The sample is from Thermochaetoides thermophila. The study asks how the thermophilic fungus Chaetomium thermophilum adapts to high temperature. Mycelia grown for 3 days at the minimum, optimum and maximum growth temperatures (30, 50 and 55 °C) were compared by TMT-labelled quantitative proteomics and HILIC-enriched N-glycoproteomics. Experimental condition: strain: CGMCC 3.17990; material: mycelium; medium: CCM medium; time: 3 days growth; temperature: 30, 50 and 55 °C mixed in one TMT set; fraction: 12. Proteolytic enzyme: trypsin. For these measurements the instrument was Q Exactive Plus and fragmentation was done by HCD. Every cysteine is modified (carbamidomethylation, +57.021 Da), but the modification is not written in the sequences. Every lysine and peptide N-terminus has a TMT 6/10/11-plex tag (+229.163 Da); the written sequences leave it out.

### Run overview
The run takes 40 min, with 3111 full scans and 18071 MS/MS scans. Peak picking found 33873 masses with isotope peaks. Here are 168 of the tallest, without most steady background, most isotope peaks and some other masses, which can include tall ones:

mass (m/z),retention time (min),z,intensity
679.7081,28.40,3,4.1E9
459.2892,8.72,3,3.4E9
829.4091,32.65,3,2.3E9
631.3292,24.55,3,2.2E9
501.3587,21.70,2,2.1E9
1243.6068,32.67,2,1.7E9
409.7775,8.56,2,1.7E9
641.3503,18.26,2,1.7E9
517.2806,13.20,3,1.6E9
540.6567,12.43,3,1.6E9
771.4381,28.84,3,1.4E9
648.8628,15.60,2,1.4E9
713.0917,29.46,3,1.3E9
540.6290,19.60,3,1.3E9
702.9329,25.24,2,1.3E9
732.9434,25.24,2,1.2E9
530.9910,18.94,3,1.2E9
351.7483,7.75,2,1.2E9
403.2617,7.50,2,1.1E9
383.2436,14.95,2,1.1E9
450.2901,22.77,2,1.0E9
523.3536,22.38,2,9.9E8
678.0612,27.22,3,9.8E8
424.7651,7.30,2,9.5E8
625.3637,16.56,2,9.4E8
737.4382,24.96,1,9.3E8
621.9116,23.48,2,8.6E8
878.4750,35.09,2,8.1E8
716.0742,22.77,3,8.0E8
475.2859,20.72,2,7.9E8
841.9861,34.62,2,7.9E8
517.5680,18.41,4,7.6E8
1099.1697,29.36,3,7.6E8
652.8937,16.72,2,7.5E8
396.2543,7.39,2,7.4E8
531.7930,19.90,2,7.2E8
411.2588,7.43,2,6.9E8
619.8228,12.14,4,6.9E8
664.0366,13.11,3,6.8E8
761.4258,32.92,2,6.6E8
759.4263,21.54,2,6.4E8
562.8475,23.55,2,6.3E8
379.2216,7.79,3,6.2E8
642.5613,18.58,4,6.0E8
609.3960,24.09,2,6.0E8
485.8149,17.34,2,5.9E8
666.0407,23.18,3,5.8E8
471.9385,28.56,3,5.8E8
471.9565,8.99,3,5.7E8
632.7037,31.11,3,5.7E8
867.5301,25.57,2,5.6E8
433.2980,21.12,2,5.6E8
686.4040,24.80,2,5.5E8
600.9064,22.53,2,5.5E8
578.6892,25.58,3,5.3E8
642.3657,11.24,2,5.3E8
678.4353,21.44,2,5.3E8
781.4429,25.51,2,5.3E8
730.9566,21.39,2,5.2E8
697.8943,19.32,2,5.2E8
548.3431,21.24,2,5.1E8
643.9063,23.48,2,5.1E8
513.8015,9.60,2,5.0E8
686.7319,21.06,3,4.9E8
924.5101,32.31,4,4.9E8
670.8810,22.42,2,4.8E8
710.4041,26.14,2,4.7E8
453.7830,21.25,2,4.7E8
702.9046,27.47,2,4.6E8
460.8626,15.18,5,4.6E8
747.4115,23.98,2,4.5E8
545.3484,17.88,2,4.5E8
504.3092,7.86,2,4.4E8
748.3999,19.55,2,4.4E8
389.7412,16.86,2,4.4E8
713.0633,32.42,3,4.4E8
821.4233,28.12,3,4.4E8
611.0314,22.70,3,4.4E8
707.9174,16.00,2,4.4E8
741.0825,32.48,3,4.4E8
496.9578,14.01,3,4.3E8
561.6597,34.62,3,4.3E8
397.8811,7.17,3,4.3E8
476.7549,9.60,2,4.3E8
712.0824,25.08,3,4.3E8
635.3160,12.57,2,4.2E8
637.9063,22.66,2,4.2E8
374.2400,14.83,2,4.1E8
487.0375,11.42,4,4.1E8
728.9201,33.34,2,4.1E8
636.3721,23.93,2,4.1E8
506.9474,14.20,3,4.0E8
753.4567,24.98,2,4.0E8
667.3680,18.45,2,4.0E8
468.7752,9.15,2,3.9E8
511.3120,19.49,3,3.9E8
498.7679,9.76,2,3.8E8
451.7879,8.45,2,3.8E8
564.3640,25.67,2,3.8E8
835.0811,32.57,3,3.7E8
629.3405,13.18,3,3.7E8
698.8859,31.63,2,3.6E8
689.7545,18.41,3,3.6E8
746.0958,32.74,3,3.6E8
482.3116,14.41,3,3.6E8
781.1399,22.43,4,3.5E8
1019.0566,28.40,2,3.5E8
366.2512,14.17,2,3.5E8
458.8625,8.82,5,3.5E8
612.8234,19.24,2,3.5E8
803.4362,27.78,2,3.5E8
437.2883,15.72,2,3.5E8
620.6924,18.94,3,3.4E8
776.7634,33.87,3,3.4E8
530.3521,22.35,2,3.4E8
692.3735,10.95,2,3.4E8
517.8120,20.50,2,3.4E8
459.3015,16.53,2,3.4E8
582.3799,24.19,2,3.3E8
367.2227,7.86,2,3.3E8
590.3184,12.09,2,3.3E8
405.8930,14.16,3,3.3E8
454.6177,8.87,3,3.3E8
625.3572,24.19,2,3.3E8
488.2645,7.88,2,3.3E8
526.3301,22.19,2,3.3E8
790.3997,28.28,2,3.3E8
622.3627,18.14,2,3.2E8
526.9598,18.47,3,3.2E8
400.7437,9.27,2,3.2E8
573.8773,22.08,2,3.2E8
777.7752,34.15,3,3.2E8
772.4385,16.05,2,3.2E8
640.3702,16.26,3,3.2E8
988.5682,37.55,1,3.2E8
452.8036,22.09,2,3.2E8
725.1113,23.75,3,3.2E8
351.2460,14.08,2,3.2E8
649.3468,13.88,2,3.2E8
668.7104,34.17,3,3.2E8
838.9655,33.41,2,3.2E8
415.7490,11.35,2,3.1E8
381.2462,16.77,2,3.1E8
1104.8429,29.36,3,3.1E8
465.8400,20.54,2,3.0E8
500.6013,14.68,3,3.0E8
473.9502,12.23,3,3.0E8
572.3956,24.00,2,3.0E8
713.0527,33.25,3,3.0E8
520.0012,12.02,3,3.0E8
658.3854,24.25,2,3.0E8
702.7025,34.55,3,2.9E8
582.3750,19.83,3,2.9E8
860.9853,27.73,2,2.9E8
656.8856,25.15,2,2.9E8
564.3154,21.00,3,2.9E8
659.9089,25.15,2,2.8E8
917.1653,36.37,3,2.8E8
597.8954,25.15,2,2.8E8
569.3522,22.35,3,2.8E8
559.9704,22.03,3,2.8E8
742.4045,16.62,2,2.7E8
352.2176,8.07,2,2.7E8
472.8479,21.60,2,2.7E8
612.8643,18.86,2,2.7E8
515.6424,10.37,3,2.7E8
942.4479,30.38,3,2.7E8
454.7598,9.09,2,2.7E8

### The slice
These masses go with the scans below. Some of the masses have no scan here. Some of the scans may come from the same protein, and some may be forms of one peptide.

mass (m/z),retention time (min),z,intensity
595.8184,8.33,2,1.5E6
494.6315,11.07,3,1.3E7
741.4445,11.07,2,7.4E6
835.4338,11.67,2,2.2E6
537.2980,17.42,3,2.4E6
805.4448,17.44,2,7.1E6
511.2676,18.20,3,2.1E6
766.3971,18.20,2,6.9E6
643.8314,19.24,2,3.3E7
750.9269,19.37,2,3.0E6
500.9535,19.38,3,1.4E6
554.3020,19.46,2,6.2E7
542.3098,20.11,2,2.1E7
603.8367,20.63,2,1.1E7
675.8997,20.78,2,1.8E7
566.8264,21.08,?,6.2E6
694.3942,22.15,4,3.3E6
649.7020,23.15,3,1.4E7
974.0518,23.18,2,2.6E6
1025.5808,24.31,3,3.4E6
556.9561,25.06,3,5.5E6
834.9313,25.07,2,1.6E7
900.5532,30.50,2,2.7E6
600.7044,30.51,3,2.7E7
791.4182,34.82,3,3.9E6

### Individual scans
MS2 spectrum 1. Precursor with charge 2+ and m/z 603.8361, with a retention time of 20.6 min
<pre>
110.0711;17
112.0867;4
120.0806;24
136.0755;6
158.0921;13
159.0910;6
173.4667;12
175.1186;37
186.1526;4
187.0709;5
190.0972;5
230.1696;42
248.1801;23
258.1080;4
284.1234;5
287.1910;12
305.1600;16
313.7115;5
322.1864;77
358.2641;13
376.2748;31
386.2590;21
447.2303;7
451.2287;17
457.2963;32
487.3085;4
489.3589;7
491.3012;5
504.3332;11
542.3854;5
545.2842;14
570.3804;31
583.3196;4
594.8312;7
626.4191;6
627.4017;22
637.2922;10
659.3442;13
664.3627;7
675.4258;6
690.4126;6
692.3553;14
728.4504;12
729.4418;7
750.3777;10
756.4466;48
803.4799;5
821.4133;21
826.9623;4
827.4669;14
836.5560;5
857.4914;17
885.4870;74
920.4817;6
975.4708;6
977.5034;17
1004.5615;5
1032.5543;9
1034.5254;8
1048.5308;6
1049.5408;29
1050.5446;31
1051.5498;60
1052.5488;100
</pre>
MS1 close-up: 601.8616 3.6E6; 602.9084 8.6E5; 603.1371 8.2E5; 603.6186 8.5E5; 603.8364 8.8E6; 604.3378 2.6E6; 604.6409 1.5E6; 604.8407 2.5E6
Fragment matches:
175.1186	y1 +R
322.1864	y2 +F
451.2287	y3 +E
637.2922	y5 +GE
750.3777	y6 +L
821.4133	y7 +A
920.4817	y8 +V
287.1910	b1 +G
386.2590	b2 +V
457.2963	b3 +A
570.3804	b4 +L
627.4017	b5 +G
756.4466	b6 +E
885.4870	b7 +E
1032.5543	b8 +F
158.0921	y1-NH3
305.1600	y2-NH3
358.2641	a2
542.3854	a4
728.4504	a6
857.4914	a7
1004.5615	a8
594.8312	precursor-H2O^2+
187.0709	GE internal
112.0867	immonium R-NH3
120.0806	immonium F
230.1696	whole tag
Interpretation: GVALGEEFR (prob. 99%)
Protein: beta-glucosidase (CTHT_0065450, G0SG87, Chaetomium thermophilum)

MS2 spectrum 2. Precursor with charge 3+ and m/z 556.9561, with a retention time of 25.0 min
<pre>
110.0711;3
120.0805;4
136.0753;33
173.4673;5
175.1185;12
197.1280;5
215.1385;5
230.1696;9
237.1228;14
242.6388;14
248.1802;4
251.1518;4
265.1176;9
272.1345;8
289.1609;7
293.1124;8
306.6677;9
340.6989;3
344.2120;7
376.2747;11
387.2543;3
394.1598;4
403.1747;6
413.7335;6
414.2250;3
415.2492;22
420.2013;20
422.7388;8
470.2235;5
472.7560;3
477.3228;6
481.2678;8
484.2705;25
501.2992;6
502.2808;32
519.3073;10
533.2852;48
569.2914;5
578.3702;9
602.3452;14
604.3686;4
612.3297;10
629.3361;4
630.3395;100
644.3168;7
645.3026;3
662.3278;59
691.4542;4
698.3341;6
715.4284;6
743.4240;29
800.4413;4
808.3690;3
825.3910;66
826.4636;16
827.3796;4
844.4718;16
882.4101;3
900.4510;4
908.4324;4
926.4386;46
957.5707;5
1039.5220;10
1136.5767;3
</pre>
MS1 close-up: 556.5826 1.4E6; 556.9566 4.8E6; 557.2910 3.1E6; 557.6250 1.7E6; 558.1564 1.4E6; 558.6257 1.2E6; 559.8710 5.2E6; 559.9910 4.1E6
Fragment matches:
175.1185	y1 +R
289.1609	y2 +N
420.2013	y3 +M
533.2852	y4 +L
662.3278	y5 +E
825.3910	y6 +Y
926.4386	y7 +T
1039.5220	y8 +L
344.2120	b1 +N
415.2492	b2 +A
502.2808	b3 +S
630.3395	b4 +Q
743.4240	b5 +L
844.4718	b6 +T
1136.5767	b8 +YE
272.1345	y2-NH3
403.1747	y3-NH3
644.3168	y5-H2O
645.3026	y5-NH3
808.3690	y6-NH3
908.4324	y7-H2O
484.2705	b3-H2O
612.3297	b4-H2O
826.4636	b6-H2O
387.2543	a2
602.3452	a4
715.4284	a5
197.1280	LT-H2O internal
215.1385	LT internal
237.1228	TY-CO internal
265.1176	TY internal
293.1124	YE internal
394.1598	TYE internal
136.0753	immonium Y
230.1696	whole tag
Interpretation: NASQLTYELMNR (prob. 99%)
Protein: NAD-dependent epimerase/dehydratase domain-containing protein (CTHT_0024870, G0S5N2, Chaetomium thermophilum)

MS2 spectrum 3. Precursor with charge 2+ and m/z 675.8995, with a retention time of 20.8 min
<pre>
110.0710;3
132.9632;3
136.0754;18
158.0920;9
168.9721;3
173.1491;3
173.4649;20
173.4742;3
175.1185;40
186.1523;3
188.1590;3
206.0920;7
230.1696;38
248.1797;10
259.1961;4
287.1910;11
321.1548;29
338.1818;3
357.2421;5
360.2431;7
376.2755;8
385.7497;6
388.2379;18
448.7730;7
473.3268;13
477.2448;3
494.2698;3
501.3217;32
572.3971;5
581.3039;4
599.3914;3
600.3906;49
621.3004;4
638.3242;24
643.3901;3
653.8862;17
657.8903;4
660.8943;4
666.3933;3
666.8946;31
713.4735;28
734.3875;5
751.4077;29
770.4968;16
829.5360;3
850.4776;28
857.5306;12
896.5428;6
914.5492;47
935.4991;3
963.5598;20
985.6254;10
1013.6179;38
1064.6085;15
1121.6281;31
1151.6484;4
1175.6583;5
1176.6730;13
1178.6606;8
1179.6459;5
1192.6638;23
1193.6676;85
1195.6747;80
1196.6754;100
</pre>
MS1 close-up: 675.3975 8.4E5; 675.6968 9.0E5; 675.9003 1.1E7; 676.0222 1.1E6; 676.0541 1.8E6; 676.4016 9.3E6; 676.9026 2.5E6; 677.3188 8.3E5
Fragment matches:
175.1185	y1 +R
338.1818	y2 +Y
494.2698	y4 +GV
581.3039	y5 +S
638.3242	y6 +G
751.4077	y7 +L
850.4776	y8 +V
963.5598	y9 +I
1064.6085	y10 +T
287.1910	b1 +G
388.2379	b2 +T
501.3217	b3 +I
600.3906	b4 +V
713.4735	b5 +L
770.4968	b6 +G
857.5306	b7 +S
914.5492	b8 +G
1013.6179	b9 +V
1176.6730	b10 +Y
158.0920	y1-NH3
321.1548	y2-NH3
477.2448	y4-NH3
621.3004	y6-NH3
734.3875	y7-NH3
896.5428	b8-H2O
259.1961	a1
360.2431	a2
473.3268	a3
572.3971	a4
829.5360	a7
985.6254	a9
666.8946	precursor-H2O^2+
136.0754	immonium Y
230.1696	whole tag
Interpretation: GTIVLGSGVYR (prob. 99%)
Protein: Carbamoyl phosphate synthase arginine-specific large chain, mitochondrial (CTHT_0009410, G0S0B3, Chaetomium thermophilum)

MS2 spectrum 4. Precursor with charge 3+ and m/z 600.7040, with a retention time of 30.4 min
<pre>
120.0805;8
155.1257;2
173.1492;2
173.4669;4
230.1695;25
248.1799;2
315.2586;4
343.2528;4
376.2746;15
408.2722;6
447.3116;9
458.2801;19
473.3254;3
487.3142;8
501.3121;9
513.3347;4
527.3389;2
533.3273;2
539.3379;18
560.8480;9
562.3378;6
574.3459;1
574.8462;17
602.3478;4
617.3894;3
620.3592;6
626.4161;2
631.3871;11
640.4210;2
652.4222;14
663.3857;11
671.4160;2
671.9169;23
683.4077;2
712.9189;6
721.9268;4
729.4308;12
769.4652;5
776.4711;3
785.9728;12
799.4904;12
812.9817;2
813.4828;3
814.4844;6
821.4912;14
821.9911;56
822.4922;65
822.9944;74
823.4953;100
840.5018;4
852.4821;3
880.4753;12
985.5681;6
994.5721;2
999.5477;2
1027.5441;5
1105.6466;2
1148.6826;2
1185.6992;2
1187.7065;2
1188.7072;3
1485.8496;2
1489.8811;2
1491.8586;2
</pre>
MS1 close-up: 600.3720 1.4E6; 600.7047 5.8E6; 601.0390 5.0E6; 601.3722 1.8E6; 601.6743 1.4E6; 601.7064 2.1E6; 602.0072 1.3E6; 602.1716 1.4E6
Fragment matches:
376.2746	y1 +K
539.3379	y2 +Y
652.4222	y3 +L
799.4904	y4 +F
985.5681	y5 +W
671.9169	y6^2+ +K
729.4308	y7^2+ +D
343.2528	b1 +I
458.2801	b2 +D
408.2722	b3^2+ +K
501.3121	b4^2+ +W
1148.6826	b5 +F
574.8462	b5^2+
631.3871	b6^2+ +L
712.9189	b7^2+ +Y
315.2586	a1
120.0805	immonium F
230.1695	whole tag
Interpretation: IDKWFLYK (prob. 99%)
Protein: Carbamoyl phosphate synthase arginine-specific large chain, mitochondrial (CTHT_0009410, G0S0B3, Chaetomium thermophilum)

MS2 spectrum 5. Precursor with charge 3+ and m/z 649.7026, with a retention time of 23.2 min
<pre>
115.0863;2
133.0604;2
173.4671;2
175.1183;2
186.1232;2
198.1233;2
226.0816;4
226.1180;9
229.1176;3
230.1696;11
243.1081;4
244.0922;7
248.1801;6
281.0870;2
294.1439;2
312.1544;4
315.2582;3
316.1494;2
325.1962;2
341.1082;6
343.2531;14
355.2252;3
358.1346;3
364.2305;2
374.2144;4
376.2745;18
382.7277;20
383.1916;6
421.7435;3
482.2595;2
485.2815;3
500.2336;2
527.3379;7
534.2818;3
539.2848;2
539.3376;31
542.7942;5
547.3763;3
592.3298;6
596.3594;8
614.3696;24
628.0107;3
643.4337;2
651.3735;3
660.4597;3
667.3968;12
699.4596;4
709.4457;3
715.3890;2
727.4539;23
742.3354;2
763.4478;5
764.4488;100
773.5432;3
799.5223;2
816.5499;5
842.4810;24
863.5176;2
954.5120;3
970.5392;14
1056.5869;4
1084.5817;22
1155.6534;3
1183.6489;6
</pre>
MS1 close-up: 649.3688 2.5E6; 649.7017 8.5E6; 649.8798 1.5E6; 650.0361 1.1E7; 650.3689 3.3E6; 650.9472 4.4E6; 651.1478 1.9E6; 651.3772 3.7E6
Fragment matches:
376.2745	y1 +K
539.3376	y2 +Y
667.3968	y3 +Q
764.4488	y4 +P
382.7277	y4^2+
863.5176	y5 +V
343.2531	b1 +L
527.3379	b3 +PS
614.3696	b4 +S
727.4539	b5 +L
842.4810	b6 +D
970.5392	b7 +Q
1084.5817	b8 +N
1183.6489	b9 +V
374.2144	y4-NH3^2+
596.3594	b4-H2O
709.4457	b5-H2O
315.2582	a1
699.4596	a5
1056.5869	a8
1155.6534	a9
198.1233	PQ-CO internal
226.1180	PQ internal
229.1176	LD internal
243.1081	QN internal
244.0922	DQ internal
316.1494	SLD internal
358.1346	DQN internal
500.2336	PSSLD internal
230.1696	whole tag
Interpretation: LPSSLDQNVPQYK (prob. 99%)
Protein: E3 ubiquitin-protein ligase RSP5 (RSP5, G0S9J5, Chaetomium thermophilum)

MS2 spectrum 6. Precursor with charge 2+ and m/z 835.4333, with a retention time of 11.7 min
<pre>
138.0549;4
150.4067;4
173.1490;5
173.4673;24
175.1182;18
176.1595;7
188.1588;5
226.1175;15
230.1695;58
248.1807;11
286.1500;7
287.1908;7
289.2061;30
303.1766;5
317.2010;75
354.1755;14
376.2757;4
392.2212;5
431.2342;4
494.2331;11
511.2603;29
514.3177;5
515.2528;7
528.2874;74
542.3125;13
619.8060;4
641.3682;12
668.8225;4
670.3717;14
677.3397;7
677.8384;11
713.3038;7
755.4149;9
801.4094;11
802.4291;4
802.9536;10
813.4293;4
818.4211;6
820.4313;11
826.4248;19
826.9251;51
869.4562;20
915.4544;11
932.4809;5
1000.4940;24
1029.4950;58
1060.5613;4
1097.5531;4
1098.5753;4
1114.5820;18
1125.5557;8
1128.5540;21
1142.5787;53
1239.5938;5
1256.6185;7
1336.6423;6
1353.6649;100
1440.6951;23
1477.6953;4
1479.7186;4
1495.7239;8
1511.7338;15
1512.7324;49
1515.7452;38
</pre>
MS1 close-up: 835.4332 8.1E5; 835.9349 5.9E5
Fragment matches:
175.1182	y1 +R
303.1766	y2 +Q
431.2342	y3 +Q
528.2874	y4 +P
641.3682	y5 +I
755.4149	y6 +N
869.4562	y7 +N
1000.4940	y8 +M
1128.5540	y9 +Q
1256.6185	y10 +Q
1353.6649	y11 +P
677.3397	y11^2+
317.2010	b1 +S
542.3125	b3 +PQ
670.3717	b4 +Q
801.4094	b5 +M
915.4544	b6 +N
1029.4950	b7 +N
1142.5787	b8 +I
286.1500	y2-NH3
511.2603	y4-NH3
1239.5938	y10-NH3
1336.6423	y11-NH3
668.8225	y11-NH3^2+
1125.5557	b8-NH3
289.2061	a1
514.3177	a3
1114.5820	a8
826.4248	precursor-H2O^2+
826.9251	precursor-NH3^2+
226.1175	PQ internal
354.1755	PQQ internal
713.3038	PQQMNN internal
230.1695	whole tag
677.8384	y11^2+ isotope
Interpretation: SPQQMNNIPQQR (prob. 99%)
Protein: Transcriptional activator HAP2 (CTHT_0003560, G0RZN2, Chaetomium thermophilum)

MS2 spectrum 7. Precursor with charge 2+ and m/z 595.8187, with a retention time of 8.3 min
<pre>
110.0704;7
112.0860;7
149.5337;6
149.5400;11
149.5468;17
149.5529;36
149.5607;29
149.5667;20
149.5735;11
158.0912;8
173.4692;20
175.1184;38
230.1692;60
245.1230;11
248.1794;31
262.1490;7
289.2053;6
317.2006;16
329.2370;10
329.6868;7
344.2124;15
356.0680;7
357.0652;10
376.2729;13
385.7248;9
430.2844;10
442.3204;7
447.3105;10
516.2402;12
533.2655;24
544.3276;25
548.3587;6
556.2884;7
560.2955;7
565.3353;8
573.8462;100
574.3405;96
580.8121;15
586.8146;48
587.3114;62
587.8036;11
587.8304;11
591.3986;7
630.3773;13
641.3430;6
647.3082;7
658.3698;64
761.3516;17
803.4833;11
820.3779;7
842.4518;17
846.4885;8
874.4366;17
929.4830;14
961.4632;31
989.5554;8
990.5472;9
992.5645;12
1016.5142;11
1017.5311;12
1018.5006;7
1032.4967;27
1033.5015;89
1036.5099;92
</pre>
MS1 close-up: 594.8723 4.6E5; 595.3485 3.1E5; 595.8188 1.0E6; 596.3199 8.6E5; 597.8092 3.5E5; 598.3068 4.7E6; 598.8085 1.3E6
Fragment matches:
175.1184	y1 +R
262.1490	y2 +S
533.2655	y5 +PSS
647.3082	y6 +N
761.3516	y7 +N
874.4366	y8 +L
317.2006	b1 +S
430.2844	b2 +L
544.3276	b3 +N
658.3698	b4 +N
842.4518	b6 +PS
929.4830	b7 +S
1016.5142	b8 +S
158.0912	y1-NH3
245.1230	y2-NH3
516.2402	y5-NH3
641.3430	b4-NH3
289.2053	a1
630.3773	a4
586.8146	precursor-H2O^2+
112.0860	immonium R-NH3
230.1692	whole tag
587.3114	precursor-H2O^2+ isotope
Interpretation: SLNNPSSSR (prob. 99%)
Protein: Uncharacterized protein (CTHT_0058190, G0SCR8, Chaetomium thermophilum)

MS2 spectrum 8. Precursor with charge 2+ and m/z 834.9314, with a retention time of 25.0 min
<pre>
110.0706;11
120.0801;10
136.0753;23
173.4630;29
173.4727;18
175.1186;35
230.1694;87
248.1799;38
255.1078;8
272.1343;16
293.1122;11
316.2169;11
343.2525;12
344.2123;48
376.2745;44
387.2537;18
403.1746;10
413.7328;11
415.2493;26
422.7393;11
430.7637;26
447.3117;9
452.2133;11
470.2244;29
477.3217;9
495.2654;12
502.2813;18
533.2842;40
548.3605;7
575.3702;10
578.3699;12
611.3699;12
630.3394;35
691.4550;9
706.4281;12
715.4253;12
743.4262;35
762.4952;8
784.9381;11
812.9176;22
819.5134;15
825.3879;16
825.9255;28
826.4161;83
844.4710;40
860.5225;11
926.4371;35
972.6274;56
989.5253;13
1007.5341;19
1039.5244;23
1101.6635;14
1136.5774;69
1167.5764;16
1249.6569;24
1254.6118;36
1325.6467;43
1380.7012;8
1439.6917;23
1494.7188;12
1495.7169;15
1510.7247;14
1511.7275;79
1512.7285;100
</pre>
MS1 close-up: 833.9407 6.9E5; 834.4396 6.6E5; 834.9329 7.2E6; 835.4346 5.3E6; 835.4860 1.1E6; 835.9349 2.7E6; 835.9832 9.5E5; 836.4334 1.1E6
Same neutral mass as scan 2, in a different charge state and at about the same time. Recurring here: that scan's b5, b6, b8, y1, y4, y6, y7 and y8.
Fragment matches:
175.1186	y1 +R
533.2842	y4 +LMN
825.3879	y6 +YE
926.4371	y7 +T
1039.5244	y8 +L
1167.5764	y9 +Q
1254.6118	y10 +S
1325.6467	y11 +A
344.2123	b1 +N
415.2493	b2 +A
502.2813	b3 +S
630.3394	b4 +Q
743.4262	b5 +L
844.4710	b6 +T
1007.5341	b7 +Y
1136.5774	b8 +E
1249.6569	b9 +L
1380.7012	b10 +M
272.1343	y2-NH3
403.1746	y3-NH3
989.5253	b7-H2O
316.2169	a1
387.2537	a2
715.4253	a5
825.9255	precursor-H2O^2+
826.4161	precursor-NH3^2+
293.1122	YE internal
136.0753	immonium Y
230.1694	whole tag
Interpretation: NASQLTYELMNR (prob. 99%)
Protein: NAD-dependent epimerase/dehydratase domain-containing protein (CTHT_0024870, G0S5N2, Chaetomium thermophilum)

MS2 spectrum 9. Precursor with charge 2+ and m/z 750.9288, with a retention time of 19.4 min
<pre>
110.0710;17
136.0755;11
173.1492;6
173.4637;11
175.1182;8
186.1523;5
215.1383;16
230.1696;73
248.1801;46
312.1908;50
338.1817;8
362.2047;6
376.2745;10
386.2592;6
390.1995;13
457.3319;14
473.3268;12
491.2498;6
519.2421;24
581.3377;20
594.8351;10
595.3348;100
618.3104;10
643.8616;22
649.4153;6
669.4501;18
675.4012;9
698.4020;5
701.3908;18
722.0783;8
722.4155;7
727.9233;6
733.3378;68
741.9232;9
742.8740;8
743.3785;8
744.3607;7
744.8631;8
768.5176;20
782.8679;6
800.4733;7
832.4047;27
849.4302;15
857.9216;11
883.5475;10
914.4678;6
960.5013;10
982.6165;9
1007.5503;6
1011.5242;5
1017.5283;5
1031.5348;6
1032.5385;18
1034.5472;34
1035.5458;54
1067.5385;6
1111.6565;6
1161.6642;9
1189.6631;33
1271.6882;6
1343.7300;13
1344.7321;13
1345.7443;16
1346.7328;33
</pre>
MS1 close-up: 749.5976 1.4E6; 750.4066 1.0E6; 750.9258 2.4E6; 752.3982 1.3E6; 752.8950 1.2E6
Fragment matches:
215.1383	y2 +PV
312.1908	y3 +P
669.4501	y4 +K
768.5176	y5 +V
883.5475	y6 +D
982.6165	y7 +V
1111.6565	y8 +E
390.1995	b1 +C
519.2421	b2 +E
618.3104	b3 +V
733.3378	b4 +D
832.4047	b5 +V
1189.6631	b6 +K
595.3348	b6^2+
643.8616	b7^2+ +P
362.2047	a1
491.2498	a2
1161.6642	a6
741.9232	precursor-H2O^2+
457.3319	VK internal
230.1696	whole tag
Interpretation: CEVDVKPPV (prob. 99%)
Protein: beta-glucosidase (CTHT_0065450, G0SG87, Chaetomium thermophilum)

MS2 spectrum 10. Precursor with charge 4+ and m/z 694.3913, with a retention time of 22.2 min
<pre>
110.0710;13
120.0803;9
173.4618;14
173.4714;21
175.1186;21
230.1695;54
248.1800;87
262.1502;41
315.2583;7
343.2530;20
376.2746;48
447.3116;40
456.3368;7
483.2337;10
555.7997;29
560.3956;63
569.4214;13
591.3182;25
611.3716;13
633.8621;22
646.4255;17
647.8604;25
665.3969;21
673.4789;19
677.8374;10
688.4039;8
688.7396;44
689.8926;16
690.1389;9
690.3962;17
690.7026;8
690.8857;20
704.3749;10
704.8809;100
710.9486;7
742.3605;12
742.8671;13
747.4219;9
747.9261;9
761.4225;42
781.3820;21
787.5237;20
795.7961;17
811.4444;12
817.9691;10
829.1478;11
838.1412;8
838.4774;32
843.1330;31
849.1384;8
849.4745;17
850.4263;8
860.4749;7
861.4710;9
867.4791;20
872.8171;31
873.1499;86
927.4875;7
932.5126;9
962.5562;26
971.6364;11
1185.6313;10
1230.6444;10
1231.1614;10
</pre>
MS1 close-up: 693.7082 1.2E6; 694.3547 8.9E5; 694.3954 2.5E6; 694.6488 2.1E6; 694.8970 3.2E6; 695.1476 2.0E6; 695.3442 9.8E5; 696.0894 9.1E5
Fragment matches: none
Interpretation: no reliable match

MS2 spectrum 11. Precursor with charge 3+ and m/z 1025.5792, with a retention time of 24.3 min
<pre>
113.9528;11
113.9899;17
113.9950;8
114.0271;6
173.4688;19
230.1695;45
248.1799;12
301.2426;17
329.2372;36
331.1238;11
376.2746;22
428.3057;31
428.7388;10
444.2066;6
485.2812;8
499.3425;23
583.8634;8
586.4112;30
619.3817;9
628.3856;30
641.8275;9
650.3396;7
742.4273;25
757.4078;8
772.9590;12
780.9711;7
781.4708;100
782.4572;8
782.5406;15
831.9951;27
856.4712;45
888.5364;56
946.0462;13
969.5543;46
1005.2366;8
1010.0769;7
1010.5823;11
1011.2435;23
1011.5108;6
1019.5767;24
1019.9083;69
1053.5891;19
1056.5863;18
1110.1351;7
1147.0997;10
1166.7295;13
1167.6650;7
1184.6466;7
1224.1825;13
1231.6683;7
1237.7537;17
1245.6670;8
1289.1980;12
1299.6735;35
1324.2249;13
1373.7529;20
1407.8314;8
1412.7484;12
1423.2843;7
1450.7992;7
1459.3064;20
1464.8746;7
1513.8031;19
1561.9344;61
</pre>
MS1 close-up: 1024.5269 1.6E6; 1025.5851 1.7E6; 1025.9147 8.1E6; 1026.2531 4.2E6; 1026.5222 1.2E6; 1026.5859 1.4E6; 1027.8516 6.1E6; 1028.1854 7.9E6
Fragment matches:
376.2746	y1 +K
586.4112	y3 +PI
583.8634	y10^2+
1237.7537	y11 +A
619.3817	y11^2+
1464.8746	y14 +GGI
1561.9344	y15 +P
781.4708	y15^2+
831.9951	y16^2+ +T
888.5364	y17^2+ +L
946.0462	y18^2+ +D
1010.0769	y19^2+ +Q
1053.5891	y20^2+ +S
1110.1351	y21^2+ +L
1224.1825	y23^2+ +NN
1324.2249	y25^2+ +AE
1373.7529	y26^2+ +V
329.2372	b1 +V
428.3057	b2 +V
499.3425	b3 +A
628.3856	b4 +E
742.4273	b5 +N
856.4712	b6 +N
969.5543	b7 +L
1056.5863	b8 +S
1184.6466	b9 +Q
1299.6735	b10 +D
1412.7484	b11 +L
1513.8031	b12 +T
1147.0997	b22^2+
772.9590	y15-NH3^2+
301.2426	a1
1019.5767	precursor-H2O^3+
1019.9083	precursor-NH3^3+
331.1238	SQD internal
444.2066	LSQD internal
230.1695	whole tag
1010.5823	y19^2+ isotope
Interpretation: VVAENNLSQDLTPGGIAGGGGRPVPIK (prob. 99%)
Protein: Protein phosphatase PP2A regulatory subunit B (CTHT_0010180, G0S0I9, Chaetomium thermophilum)

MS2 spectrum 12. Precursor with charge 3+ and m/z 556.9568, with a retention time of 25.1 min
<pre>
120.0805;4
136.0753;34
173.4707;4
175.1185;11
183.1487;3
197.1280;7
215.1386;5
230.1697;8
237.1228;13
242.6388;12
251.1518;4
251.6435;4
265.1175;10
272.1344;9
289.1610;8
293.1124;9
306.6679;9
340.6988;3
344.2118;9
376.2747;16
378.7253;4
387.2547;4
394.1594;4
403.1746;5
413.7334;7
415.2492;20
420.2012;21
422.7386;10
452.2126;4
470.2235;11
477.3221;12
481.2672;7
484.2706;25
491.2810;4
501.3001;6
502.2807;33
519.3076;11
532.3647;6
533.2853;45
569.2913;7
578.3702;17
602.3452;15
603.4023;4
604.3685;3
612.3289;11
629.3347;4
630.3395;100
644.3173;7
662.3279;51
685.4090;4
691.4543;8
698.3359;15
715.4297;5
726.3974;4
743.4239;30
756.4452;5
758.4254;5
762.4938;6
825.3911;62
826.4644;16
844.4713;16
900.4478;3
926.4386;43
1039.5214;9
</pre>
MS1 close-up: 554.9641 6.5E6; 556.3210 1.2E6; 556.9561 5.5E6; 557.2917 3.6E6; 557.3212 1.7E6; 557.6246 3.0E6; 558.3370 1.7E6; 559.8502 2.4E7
The same neutral mass as scan 8, in a different charge state and at about the same time. Shared peaks include that scan's b4, b5, b6, y1, y4, y6, y7 and y8.
Fragment matches:
175.1185	y1 +R
289.1610	y2 +N
420.2012	y3 +M
533.2853	y4 +L
662.3279	y5 +E
825.3911	y6 +Y
926.4386	y7 +T
1039.5214	y8 +L
344.2118	b1 +N
415.2492	b2 +A
502.2807	b3 +S
630.3395	b4 +Q
743.4239	b5 +L
844.4713	b6 +T
272.1344	y2-NH3
403.1746	y3-NH3
644.3173	y5-H2O
484.2706	b3-H2O
612.3289	b4-H2O
726.3974	b5-NH3
826.4644	b6-H2O
387.2547	a2
602.3452	a4
715.4297	a5
197.1280	LT-H2O internal
215.1386	LT internal
237.1228	TY-CO internal
265.1175	TY internal
293.1124	YE internal
394.1594	TYE internal
136.0753	immonium Y
230.1697	whole tag
Interpretation: NASQLTYELMNR (prob. 99%)
Protein: NAD-dependent epimerase/dehydratase domain-containing protein (CTHT_0024870, G0S5N2, Chaetomium thermophilum)

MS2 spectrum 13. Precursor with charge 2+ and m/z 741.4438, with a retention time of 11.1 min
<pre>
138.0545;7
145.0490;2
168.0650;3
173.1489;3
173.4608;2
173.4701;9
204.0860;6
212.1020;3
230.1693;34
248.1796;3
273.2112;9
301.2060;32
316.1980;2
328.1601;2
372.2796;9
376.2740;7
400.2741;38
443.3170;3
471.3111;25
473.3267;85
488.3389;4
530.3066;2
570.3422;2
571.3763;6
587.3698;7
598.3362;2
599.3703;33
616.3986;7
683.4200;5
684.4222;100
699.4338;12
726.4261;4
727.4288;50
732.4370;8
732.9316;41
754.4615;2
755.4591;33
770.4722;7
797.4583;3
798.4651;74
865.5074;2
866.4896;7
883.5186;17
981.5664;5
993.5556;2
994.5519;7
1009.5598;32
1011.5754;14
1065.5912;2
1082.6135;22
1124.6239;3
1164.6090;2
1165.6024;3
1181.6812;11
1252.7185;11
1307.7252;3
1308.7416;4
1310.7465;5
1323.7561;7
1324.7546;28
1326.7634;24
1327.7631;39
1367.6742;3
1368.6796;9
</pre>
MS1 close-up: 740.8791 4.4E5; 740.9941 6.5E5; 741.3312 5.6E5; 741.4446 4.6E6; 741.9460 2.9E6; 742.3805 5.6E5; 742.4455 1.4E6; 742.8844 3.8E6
Fragment matches:
376.2740	y1 +K
473.3267	y2 +P
587.3698	y3 +N
684.4222	y4 +P
755.4591	y5 +A
883.5186	y6 +Q
1011.5754	y7 +Q
1082.6135	y8 +A
1181.6812	y9 +V
301.2060	b1 +A
400.2741	b2 +V
471.3111	b3 +A
599.3703	b4 +Q
727.4288	b5 +Q
798.4651	b6 +A
1009.5598	b8 +PN
570.3422	y3-NH3
866.4896	y6-NH3
994.5519	y7-NH3
1065.5912	y8-NH3
273.2112	a1
372.2796	a2
443.3170	a3
571.3763	a4
699.4338	a5
770.4722	a6
981.5664	a8
732.4370	precursor-H2O^2+
732.9316	precursor-NH3^2+
212.1020	PN internal
328.1601	AQQ internal
230.1693	whole tag
Interpretation: AVAQQAPNPK (prob. 99%)
Protein: Carbamoyl phosphate synthase arginine-specific large chain, mitochondrial (CTHT_0009410, G0S0B3, Chaetomium thermophilum)

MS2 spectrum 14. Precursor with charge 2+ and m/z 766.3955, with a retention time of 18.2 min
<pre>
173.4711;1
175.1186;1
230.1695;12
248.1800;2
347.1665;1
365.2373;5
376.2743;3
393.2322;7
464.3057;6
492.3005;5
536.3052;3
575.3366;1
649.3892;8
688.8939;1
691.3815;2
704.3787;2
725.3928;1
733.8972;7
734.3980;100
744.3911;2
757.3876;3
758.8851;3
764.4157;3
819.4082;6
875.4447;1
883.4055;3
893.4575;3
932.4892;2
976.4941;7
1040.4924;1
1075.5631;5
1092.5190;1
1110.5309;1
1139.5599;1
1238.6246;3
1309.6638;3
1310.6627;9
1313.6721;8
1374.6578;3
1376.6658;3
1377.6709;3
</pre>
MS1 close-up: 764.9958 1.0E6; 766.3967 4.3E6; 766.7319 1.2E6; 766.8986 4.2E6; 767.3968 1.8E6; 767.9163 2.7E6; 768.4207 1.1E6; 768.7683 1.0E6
Fragment matches:
376.2743	y1 +K
536.3052	y2 +C
649.3892	y3 +L
764.4157	y4 +D
893.4575	y5 +E
1040.4924	y6 +M(ox)
1139.5599	y7 +V
393.2322	b1 +Y
492.3005	b2 +V
883.4055	b5 +M(ox)ED
875.4447	y5-H2O
976.4941	y6-CH4SO
1075.5631	y7-CH4SO
575.3366	b3-CH4SO
704.3787	b4-CH4SO
819.4082	b5-CH4SO
932.4892	b6-CH4SO
1092.5190	b7-CH4SO
365.2373	a1
464.3057	a2
734.3980	precursor-CH4SO^2+
757.3876	precursor-H2O^2+
230.1695	whole tag
Interpretation: YVM(ox)EDLCK (prob. 99%)
Protein: dihydroxy-acid dehydratase (CTHT_0068400, G0SH22, Chaetomium thermophilum)

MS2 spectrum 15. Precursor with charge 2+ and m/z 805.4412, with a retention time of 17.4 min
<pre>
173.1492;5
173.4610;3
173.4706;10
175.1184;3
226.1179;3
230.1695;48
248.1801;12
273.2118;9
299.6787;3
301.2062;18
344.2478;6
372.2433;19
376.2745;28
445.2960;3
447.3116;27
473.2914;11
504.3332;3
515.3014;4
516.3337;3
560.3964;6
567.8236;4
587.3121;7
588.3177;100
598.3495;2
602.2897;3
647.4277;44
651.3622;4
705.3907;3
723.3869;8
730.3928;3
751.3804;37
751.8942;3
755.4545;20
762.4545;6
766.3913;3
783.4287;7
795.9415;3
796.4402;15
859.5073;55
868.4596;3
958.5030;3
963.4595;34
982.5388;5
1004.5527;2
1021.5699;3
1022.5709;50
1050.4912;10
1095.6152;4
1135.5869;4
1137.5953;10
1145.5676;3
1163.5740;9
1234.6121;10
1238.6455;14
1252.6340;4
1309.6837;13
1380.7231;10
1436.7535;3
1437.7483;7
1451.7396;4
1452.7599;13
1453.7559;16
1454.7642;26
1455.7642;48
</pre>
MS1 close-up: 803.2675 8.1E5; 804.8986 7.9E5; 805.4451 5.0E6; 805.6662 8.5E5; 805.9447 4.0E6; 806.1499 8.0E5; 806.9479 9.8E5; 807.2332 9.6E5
Fragment matches:
376.2745	y1 +K
447.3116	y2 +A
560.3964	y3 +I
647.4277	y4 +S
762.4545	y5 +D
859.5073	y6 +P
1022.5709	y7 +Y
1137.5953	y8 +D
1238.6455	y9 +T
1309.6837	y10 +A
301.2062	b1 +A
372.2433	b2 +A
473.2914	b3 +T
588.3177	b4 +D
751.3804	b5 +Y
963.4595	b7 +PD
1050.4912	b8 +S
1163.5740	b9 +I
1234.6121	b10 +A
1004.5527	y7-H2O
1145.5676	b9-H2O
273.2118	a1
344.2478	a2
445.2960	a3
723.3869	a5
1135.5869	a9
796.4402	precursor-H2O^2+
230.1695	whole tag
Interpretation: AATDYPDSIAK (prob. 99%)
Protein: beta-glucosidase (CTHT_0065450, G0SG87, Chaetomium thermophilum)

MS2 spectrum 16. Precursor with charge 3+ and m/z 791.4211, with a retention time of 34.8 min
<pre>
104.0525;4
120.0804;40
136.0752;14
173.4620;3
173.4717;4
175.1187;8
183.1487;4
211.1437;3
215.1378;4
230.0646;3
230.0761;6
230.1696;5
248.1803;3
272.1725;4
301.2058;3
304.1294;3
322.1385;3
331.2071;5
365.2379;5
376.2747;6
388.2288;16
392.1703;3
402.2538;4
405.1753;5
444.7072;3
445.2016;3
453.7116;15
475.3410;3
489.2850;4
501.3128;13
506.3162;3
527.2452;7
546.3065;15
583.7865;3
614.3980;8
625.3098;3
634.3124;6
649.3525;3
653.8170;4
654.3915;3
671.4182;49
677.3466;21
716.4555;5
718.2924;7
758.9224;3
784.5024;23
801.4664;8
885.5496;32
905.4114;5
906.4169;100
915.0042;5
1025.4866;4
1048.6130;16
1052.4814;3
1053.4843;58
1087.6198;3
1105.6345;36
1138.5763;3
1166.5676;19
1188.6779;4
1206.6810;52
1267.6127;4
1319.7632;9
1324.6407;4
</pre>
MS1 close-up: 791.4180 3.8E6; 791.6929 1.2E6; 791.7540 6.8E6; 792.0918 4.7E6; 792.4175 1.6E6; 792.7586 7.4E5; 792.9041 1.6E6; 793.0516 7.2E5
Fragment matches:
175.1187	y1 +R
331.2071	y3 +GV
388.2288	y4 +G
501.3128	y5 +I
614.3980	y6 +L
671.4182	y7 +G
784.5024	y8 +L
885.5496	y9 +T
1048.6130	y10 +Y
1105.6345	y11 +G
1206.6810	y12 +T
1319.7632	y13 +I
301.2058	b1 +A
402.2538	b2 +T
489.2850	b3 +S
546.3065	b4 +G
677.3466	b5 +M
906.4169	b7 +ND
1053.4843	b8 +F
1166.5676	b9 +I
1267.6127	b10 +T
1324.6407	b11 +G
654.3915	y7-NH3
1087.6198	y11-H2O
1188.6779	y12-H2O
649.3525	a5
1025.4866	a8
1138.5763	a9
215.1378	IT internal
230.0761	ND internal
304.1294	TGY-H2O internal
322.1385	TGY internal
104.0525	immonium M
120.0804	immonium F
136.0752	immonium Y
230.1696	whole tag
Interpretation: ATSGMNDFITGYTLGLIGGVR (prob. 99%)
Protein: choline-phosphate cytidylyltransferase (CTHT_0045960, G0S9I0, Chaetomium thermophilum)

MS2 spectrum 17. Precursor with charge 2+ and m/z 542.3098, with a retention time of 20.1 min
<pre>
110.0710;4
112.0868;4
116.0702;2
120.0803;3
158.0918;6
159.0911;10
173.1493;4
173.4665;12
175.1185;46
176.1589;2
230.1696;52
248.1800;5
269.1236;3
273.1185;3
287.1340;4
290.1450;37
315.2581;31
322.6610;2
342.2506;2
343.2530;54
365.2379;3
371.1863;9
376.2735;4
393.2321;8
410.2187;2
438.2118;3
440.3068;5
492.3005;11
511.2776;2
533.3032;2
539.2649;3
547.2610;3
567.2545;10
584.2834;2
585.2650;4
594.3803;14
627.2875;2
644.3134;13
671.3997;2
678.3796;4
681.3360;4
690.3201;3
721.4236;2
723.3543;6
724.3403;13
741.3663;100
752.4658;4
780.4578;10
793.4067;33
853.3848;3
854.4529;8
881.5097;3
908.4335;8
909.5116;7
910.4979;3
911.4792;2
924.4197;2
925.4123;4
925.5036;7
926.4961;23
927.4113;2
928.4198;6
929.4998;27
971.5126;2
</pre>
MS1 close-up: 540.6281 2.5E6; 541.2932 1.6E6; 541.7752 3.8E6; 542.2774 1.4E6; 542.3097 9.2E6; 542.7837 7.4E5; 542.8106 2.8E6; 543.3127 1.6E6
Fragment matches:
175.1185	y1 +R
547.2610	y4 +GWE
644.3134	y5 +P
322.6610	y5^2+
741.3663	y6 +P
371.1863	y6^2+
343.2530	b1 +L
440.3068	b2 +P
594.3803	b4 +PG
780.4578	b5 +W
158.0918	y1-NH3
287.1340	y2-NH3
627.2875	y5-NH3
723.3543	y6-H2O
724.3403	y6-NH3
315.2581	a1
752.4658	a5
533.3032	precursor-H2O^2+
438.2118	PPGW internal
567.2545	PPGWE internal
112.0868	immonium R-NH3
159.0911	immonium W
230.1696	whole tag
Interpretation: LPPGWER (prob. 99%)
Protein: E3 ubiquitin-protein ligase RSP5 (RSP5, G0S9J5, Chaetomium thermophilum)

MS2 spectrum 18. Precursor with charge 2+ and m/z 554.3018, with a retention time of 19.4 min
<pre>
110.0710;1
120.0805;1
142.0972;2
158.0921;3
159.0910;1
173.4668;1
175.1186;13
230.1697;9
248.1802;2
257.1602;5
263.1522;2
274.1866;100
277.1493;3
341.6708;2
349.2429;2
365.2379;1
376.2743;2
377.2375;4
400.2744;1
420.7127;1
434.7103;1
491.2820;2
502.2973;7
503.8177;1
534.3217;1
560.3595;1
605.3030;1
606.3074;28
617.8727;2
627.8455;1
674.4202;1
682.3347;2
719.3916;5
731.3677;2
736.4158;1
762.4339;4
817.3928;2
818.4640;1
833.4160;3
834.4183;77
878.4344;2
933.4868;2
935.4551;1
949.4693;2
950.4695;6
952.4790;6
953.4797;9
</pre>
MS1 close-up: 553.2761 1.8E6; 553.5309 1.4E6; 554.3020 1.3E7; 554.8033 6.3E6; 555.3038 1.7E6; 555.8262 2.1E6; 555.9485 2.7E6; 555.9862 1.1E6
Fragment matches:
175.1186	y1 +R
274.1866	y2 +V
502.2973	y4 +ID
731.3677	y6 +ND
377.2375	b1 +F
491.2820	b2 +N
606.3074	b3 +D
719.3916	b4 +I
834.4183	b5 +D
933.4868	b6 +V
158.0921	y1-NH3
257.1602	y2-NH3
817.3928	b5-NH3
349.2429	a1
120.0805	immonium F
230.1697	whole tag
Interpretation: FNDIDVR (prob. 99%)
Protein: Casein kinase II subunit alpha (CTHT_0060510, G0SF20, Chaetomium thermophilum)

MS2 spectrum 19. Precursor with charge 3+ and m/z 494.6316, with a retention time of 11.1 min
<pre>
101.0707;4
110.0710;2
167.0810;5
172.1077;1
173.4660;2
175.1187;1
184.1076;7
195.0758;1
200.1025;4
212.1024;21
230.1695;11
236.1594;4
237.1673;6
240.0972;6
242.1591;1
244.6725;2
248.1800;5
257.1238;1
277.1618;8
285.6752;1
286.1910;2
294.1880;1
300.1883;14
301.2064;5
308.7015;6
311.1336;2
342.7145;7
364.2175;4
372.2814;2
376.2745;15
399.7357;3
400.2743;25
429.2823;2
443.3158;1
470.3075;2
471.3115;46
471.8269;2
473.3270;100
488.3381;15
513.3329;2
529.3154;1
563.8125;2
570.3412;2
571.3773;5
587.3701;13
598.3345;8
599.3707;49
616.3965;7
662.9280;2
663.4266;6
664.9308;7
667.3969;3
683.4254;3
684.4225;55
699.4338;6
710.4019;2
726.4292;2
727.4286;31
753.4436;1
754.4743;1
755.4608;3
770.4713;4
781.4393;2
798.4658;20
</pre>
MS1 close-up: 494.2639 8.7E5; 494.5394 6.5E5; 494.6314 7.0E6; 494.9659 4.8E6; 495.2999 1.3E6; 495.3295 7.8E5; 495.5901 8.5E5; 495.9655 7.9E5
The same neutral mass as scan 13, in a different charge state and at about the same time. Shared peaks include scan 13's b4, b5, b6, y1, y2, y3, y4 and y5.
Fragment matches:
376.2745	y1 +K
473.3270	y2 +P
237.1673	y2^2+
587.3701	y3 +N
294.1880	y3^2+
684.4225	y4 +P
342.7145	y4^2+
755.4608	y5 +A
301.2064	b1 +A
400.2743	b2 +V
471.3115	b3 +A
599.3707	b4 +Q
727.4286	b5 +Q
798.4658	b6 +A
570.3412	y3-NH3
285.6752	y3-NH3^2+
667.3969	y4-NH3
710.4019	b5-NH3
781.4393	b6-NH3
372.2814	a2
443.3158	a3
571.3773	a4
699.4338	a5
770.4713	a6
172.1077	AQ-CO internal
184.1076	PN-CO internal
200.1025	AQ internal
212.1024	PN internal
257.1238	QQ internal
101.0707	immonium Q
230.1695	whole tag
Interpretation: AVAQQAPNPK (prob. 99%)
Protein: Carbamoyl phosphate synthase arginine-specific large chain, mitochondrial (CTHT_0009410, G0S0B3, Chaetomium thermophilum)

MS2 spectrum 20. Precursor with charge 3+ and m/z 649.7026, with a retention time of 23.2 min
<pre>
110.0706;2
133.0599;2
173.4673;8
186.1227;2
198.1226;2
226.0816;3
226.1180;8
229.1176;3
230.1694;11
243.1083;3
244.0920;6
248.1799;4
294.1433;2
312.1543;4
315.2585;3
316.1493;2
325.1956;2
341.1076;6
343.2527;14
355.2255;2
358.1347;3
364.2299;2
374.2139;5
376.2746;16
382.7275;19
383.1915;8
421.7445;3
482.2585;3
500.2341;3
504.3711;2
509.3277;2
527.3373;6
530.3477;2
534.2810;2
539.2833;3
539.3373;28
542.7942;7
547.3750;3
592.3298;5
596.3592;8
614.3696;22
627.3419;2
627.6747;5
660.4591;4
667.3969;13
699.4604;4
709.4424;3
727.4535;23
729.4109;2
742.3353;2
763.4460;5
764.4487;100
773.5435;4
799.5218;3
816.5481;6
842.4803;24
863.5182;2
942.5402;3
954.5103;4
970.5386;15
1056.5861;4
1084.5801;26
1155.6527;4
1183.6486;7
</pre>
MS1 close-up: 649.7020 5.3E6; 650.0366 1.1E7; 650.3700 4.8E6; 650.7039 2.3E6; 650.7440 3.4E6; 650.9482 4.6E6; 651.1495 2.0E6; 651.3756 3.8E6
The same precursor as scan 5 and at about the same time. Shared peaks include that scan's b8, b9, y1, y2, y3, y4, y4^2+ and y5.
Fragment matches:
376.2746	y1 +K
539.3373	y2 +Y
667.3969	y3 +Q
764.4487	y4 +P
382.7275	y4^2+
863.5182	y5 +V
343.2527	b1 +L
527.3373	b3 +PS
614.3696	b4 +S
727.4535	b5 +L
842.4803	b6 +D
970.5386	b7 +Q
1084.5801	b8 +N
1183.6486	b9 +V
374.2139	y4-NH3^2+
509.3277	b3-H2O
596.3592	b4-H2O
709.4424	b5-H2O
315.2585	a1
699.4604	a5
942.5402	a7
1056.5861	a8
1155.6527	a9
198.1226	PQ-CO internal
226.1180	PQ internal
229.1176	LD internal
243.1083	QN internal
244.0920	DQ internal
316.1493	SLD internal
358.1347	DQN internal
500.2341	PSSLD internal
230.1694	whole tag
Interpretation: LPSSLDQNVPQYK (prob. 99%)
Protein: E3 ubiquitin-protein ligase RSP5 (RSP5, G0S9J5, Chaetomium thermophilum)

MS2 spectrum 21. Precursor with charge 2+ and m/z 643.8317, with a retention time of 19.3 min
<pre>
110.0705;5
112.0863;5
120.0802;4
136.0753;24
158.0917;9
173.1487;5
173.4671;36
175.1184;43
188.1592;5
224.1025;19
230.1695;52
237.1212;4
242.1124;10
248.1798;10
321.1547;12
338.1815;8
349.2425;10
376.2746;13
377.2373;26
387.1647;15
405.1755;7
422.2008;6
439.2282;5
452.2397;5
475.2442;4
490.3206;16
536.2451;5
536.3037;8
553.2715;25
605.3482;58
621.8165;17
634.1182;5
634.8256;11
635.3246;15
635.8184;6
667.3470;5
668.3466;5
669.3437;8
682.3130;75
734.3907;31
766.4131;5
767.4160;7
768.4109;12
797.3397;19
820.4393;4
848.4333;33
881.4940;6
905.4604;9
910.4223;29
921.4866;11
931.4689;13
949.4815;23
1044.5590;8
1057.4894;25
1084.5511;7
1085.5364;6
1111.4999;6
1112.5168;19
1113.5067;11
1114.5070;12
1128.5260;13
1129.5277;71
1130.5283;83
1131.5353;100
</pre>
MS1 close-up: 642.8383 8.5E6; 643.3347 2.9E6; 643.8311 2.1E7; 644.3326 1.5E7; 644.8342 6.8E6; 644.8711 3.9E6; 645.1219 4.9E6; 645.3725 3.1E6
Fragment matches:
175.1184	y1 +R
338.1815	y2 +Y
439.2282	y3 +T
553.2715	y4 +N
682.3130	y5 +E
797.3397	y6 +D
910.4223	y7 +I
377.2373	b1 +F
490.3206	b2 +I
605.3482	b3 +D
734.3907	b4 +E
848.4333	b5 +N
949.4815	b6 +T
158.0917	y1-NH3
321.1547	y2-NH3
422.2008	y3-NH3
536.2451	y4-NH3
931.4689	b6-H2O
349.2425	a1
820.4393	a5
921.4866	a6
634.8256	precursor-H2O^2+
112.0863	immonium R-NH3
120.0802	immonium F
136.0753	immonium Y
230.1695	whole tag
635.3246	precursor-H2O^2+ isotope
Interpretation: FIDENTYR (prob. 99%)
Protein: 26S proteasome regulatory subunit RPN1 (CTHT_0033320, G0S5K9, Chaetomium thermophilum)

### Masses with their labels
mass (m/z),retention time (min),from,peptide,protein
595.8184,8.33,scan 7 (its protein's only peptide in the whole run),SLNNPSSSR,Uncharacterized protein (G0SCR8) (rests on one peptide)
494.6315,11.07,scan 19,AVAQQAPNPK,"Carbamoyl phosphate synthase arginine-specific large chain, mitochondrial (G0S0B3)"
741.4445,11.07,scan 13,AVAQQAPNPK,"Carbamoyl phosphate synthase arginine-specific large chain, mitochondrial (G0S0B3)"
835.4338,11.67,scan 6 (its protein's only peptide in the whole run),SPQQMNNIPQQR,Transcriptional activator HAP2 (G0RZN2) (rests on one peptide)
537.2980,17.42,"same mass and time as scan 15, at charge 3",AATDYPDSIAK,beta-glucosidase (G0SG87)
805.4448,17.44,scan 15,AATDYPDSIAK,beta-glucosidase (G0SG87)
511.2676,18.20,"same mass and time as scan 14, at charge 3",YVM(ox)EDLCK,dihydroxy-acid dehydratase (G0SH22)
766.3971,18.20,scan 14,YVM(ox)EDLCK,dihydroxy-acid dehydratase (G0SH22)
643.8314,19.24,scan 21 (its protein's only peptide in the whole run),FIDENTYR,26S proteasome regulatory subunit RPN1 (G0S5K9) (rests on one peptide)
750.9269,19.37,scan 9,CEVDVKPPV,beta-glucosidase (G0SG87)
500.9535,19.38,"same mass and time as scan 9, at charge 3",CEVDVKPPV,beta-glucosidase (G0SG87)
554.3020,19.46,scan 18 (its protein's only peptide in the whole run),FNDIDVR,Casein kinase II subunit alpha (G0SF20) (rests on one peptide)
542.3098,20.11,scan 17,LPPGWER,RSP5
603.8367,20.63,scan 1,GVALGEEFR,beta-glucosidase (G0SG87)
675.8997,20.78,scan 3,GTIVLGSGVYR,"Carbamoyl phosphate synthase arginine-specific large chain, mitochondrial (G0S0B3)"
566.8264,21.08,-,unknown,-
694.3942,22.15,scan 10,unknown,-
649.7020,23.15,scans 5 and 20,LPSSLDQNVPQYK,RSP5
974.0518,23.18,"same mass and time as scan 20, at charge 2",LPSSLDQNVPQYK,RSP5
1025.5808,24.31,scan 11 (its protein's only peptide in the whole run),VVAENNLSQDLTPGGIAGGGGRPVPIK,Protein phosphatase PP2A regulatory subunit B (G0S0I9) (rests on one peptide)
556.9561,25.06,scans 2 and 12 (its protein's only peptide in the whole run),NASQLTYELMNR,NAD-dependent epimerase/dehydratase domain-containing protein (G0S5N2) (rests on one peptide)
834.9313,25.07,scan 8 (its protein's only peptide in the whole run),NASQLTYELMNR,NAD-dependent epimerase/dehydratase domain-containing protein (G0S5N2) (rests on one peptide)
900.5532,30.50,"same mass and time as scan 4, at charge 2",IDKWFLYK,"Carbamoyl phosphate synthase arginine-specific large chain, mitochondrial (G0S0B3)"
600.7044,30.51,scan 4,IDKWFLYK,"Carbamoyl phosphate synthase arginine-specific large chain, mitochondrial (G0S0B3)"
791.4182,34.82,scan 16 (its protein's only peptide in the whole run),ATSGMNDFITGYTLGLIGGVR,choline-phosphate cytidylyltransferase (G0S9I0) (rests on one peptide)

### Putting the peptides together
- Scans 1, 9 and 15: 3 peptides of beta-glucosidase (CTHT_0065450, G0SG87, Chaetomium thermophilum). These scans cover residues 104-112, 572-582 and 839-847 of its 847 residues.
- Scans 3, 4, 13 and 19: 3 peptides of Carbamoyl phosphate synthase arginine-specific large chain, mitochondrial (CTHT_0009410, G0S0B3, Chaetomium thermophilum). These scans cover residues 66-75, 532-539 and 635-645 of its 1314 residues.
- Scans 5, 17 and 20: 2 peptides of E3 ubiquitin-protein ligase RSP5 (RSP5, G0S9J5, Chaetomium thermophilum). These scans cover residues 249-255 and 430-442 of its 820 residues.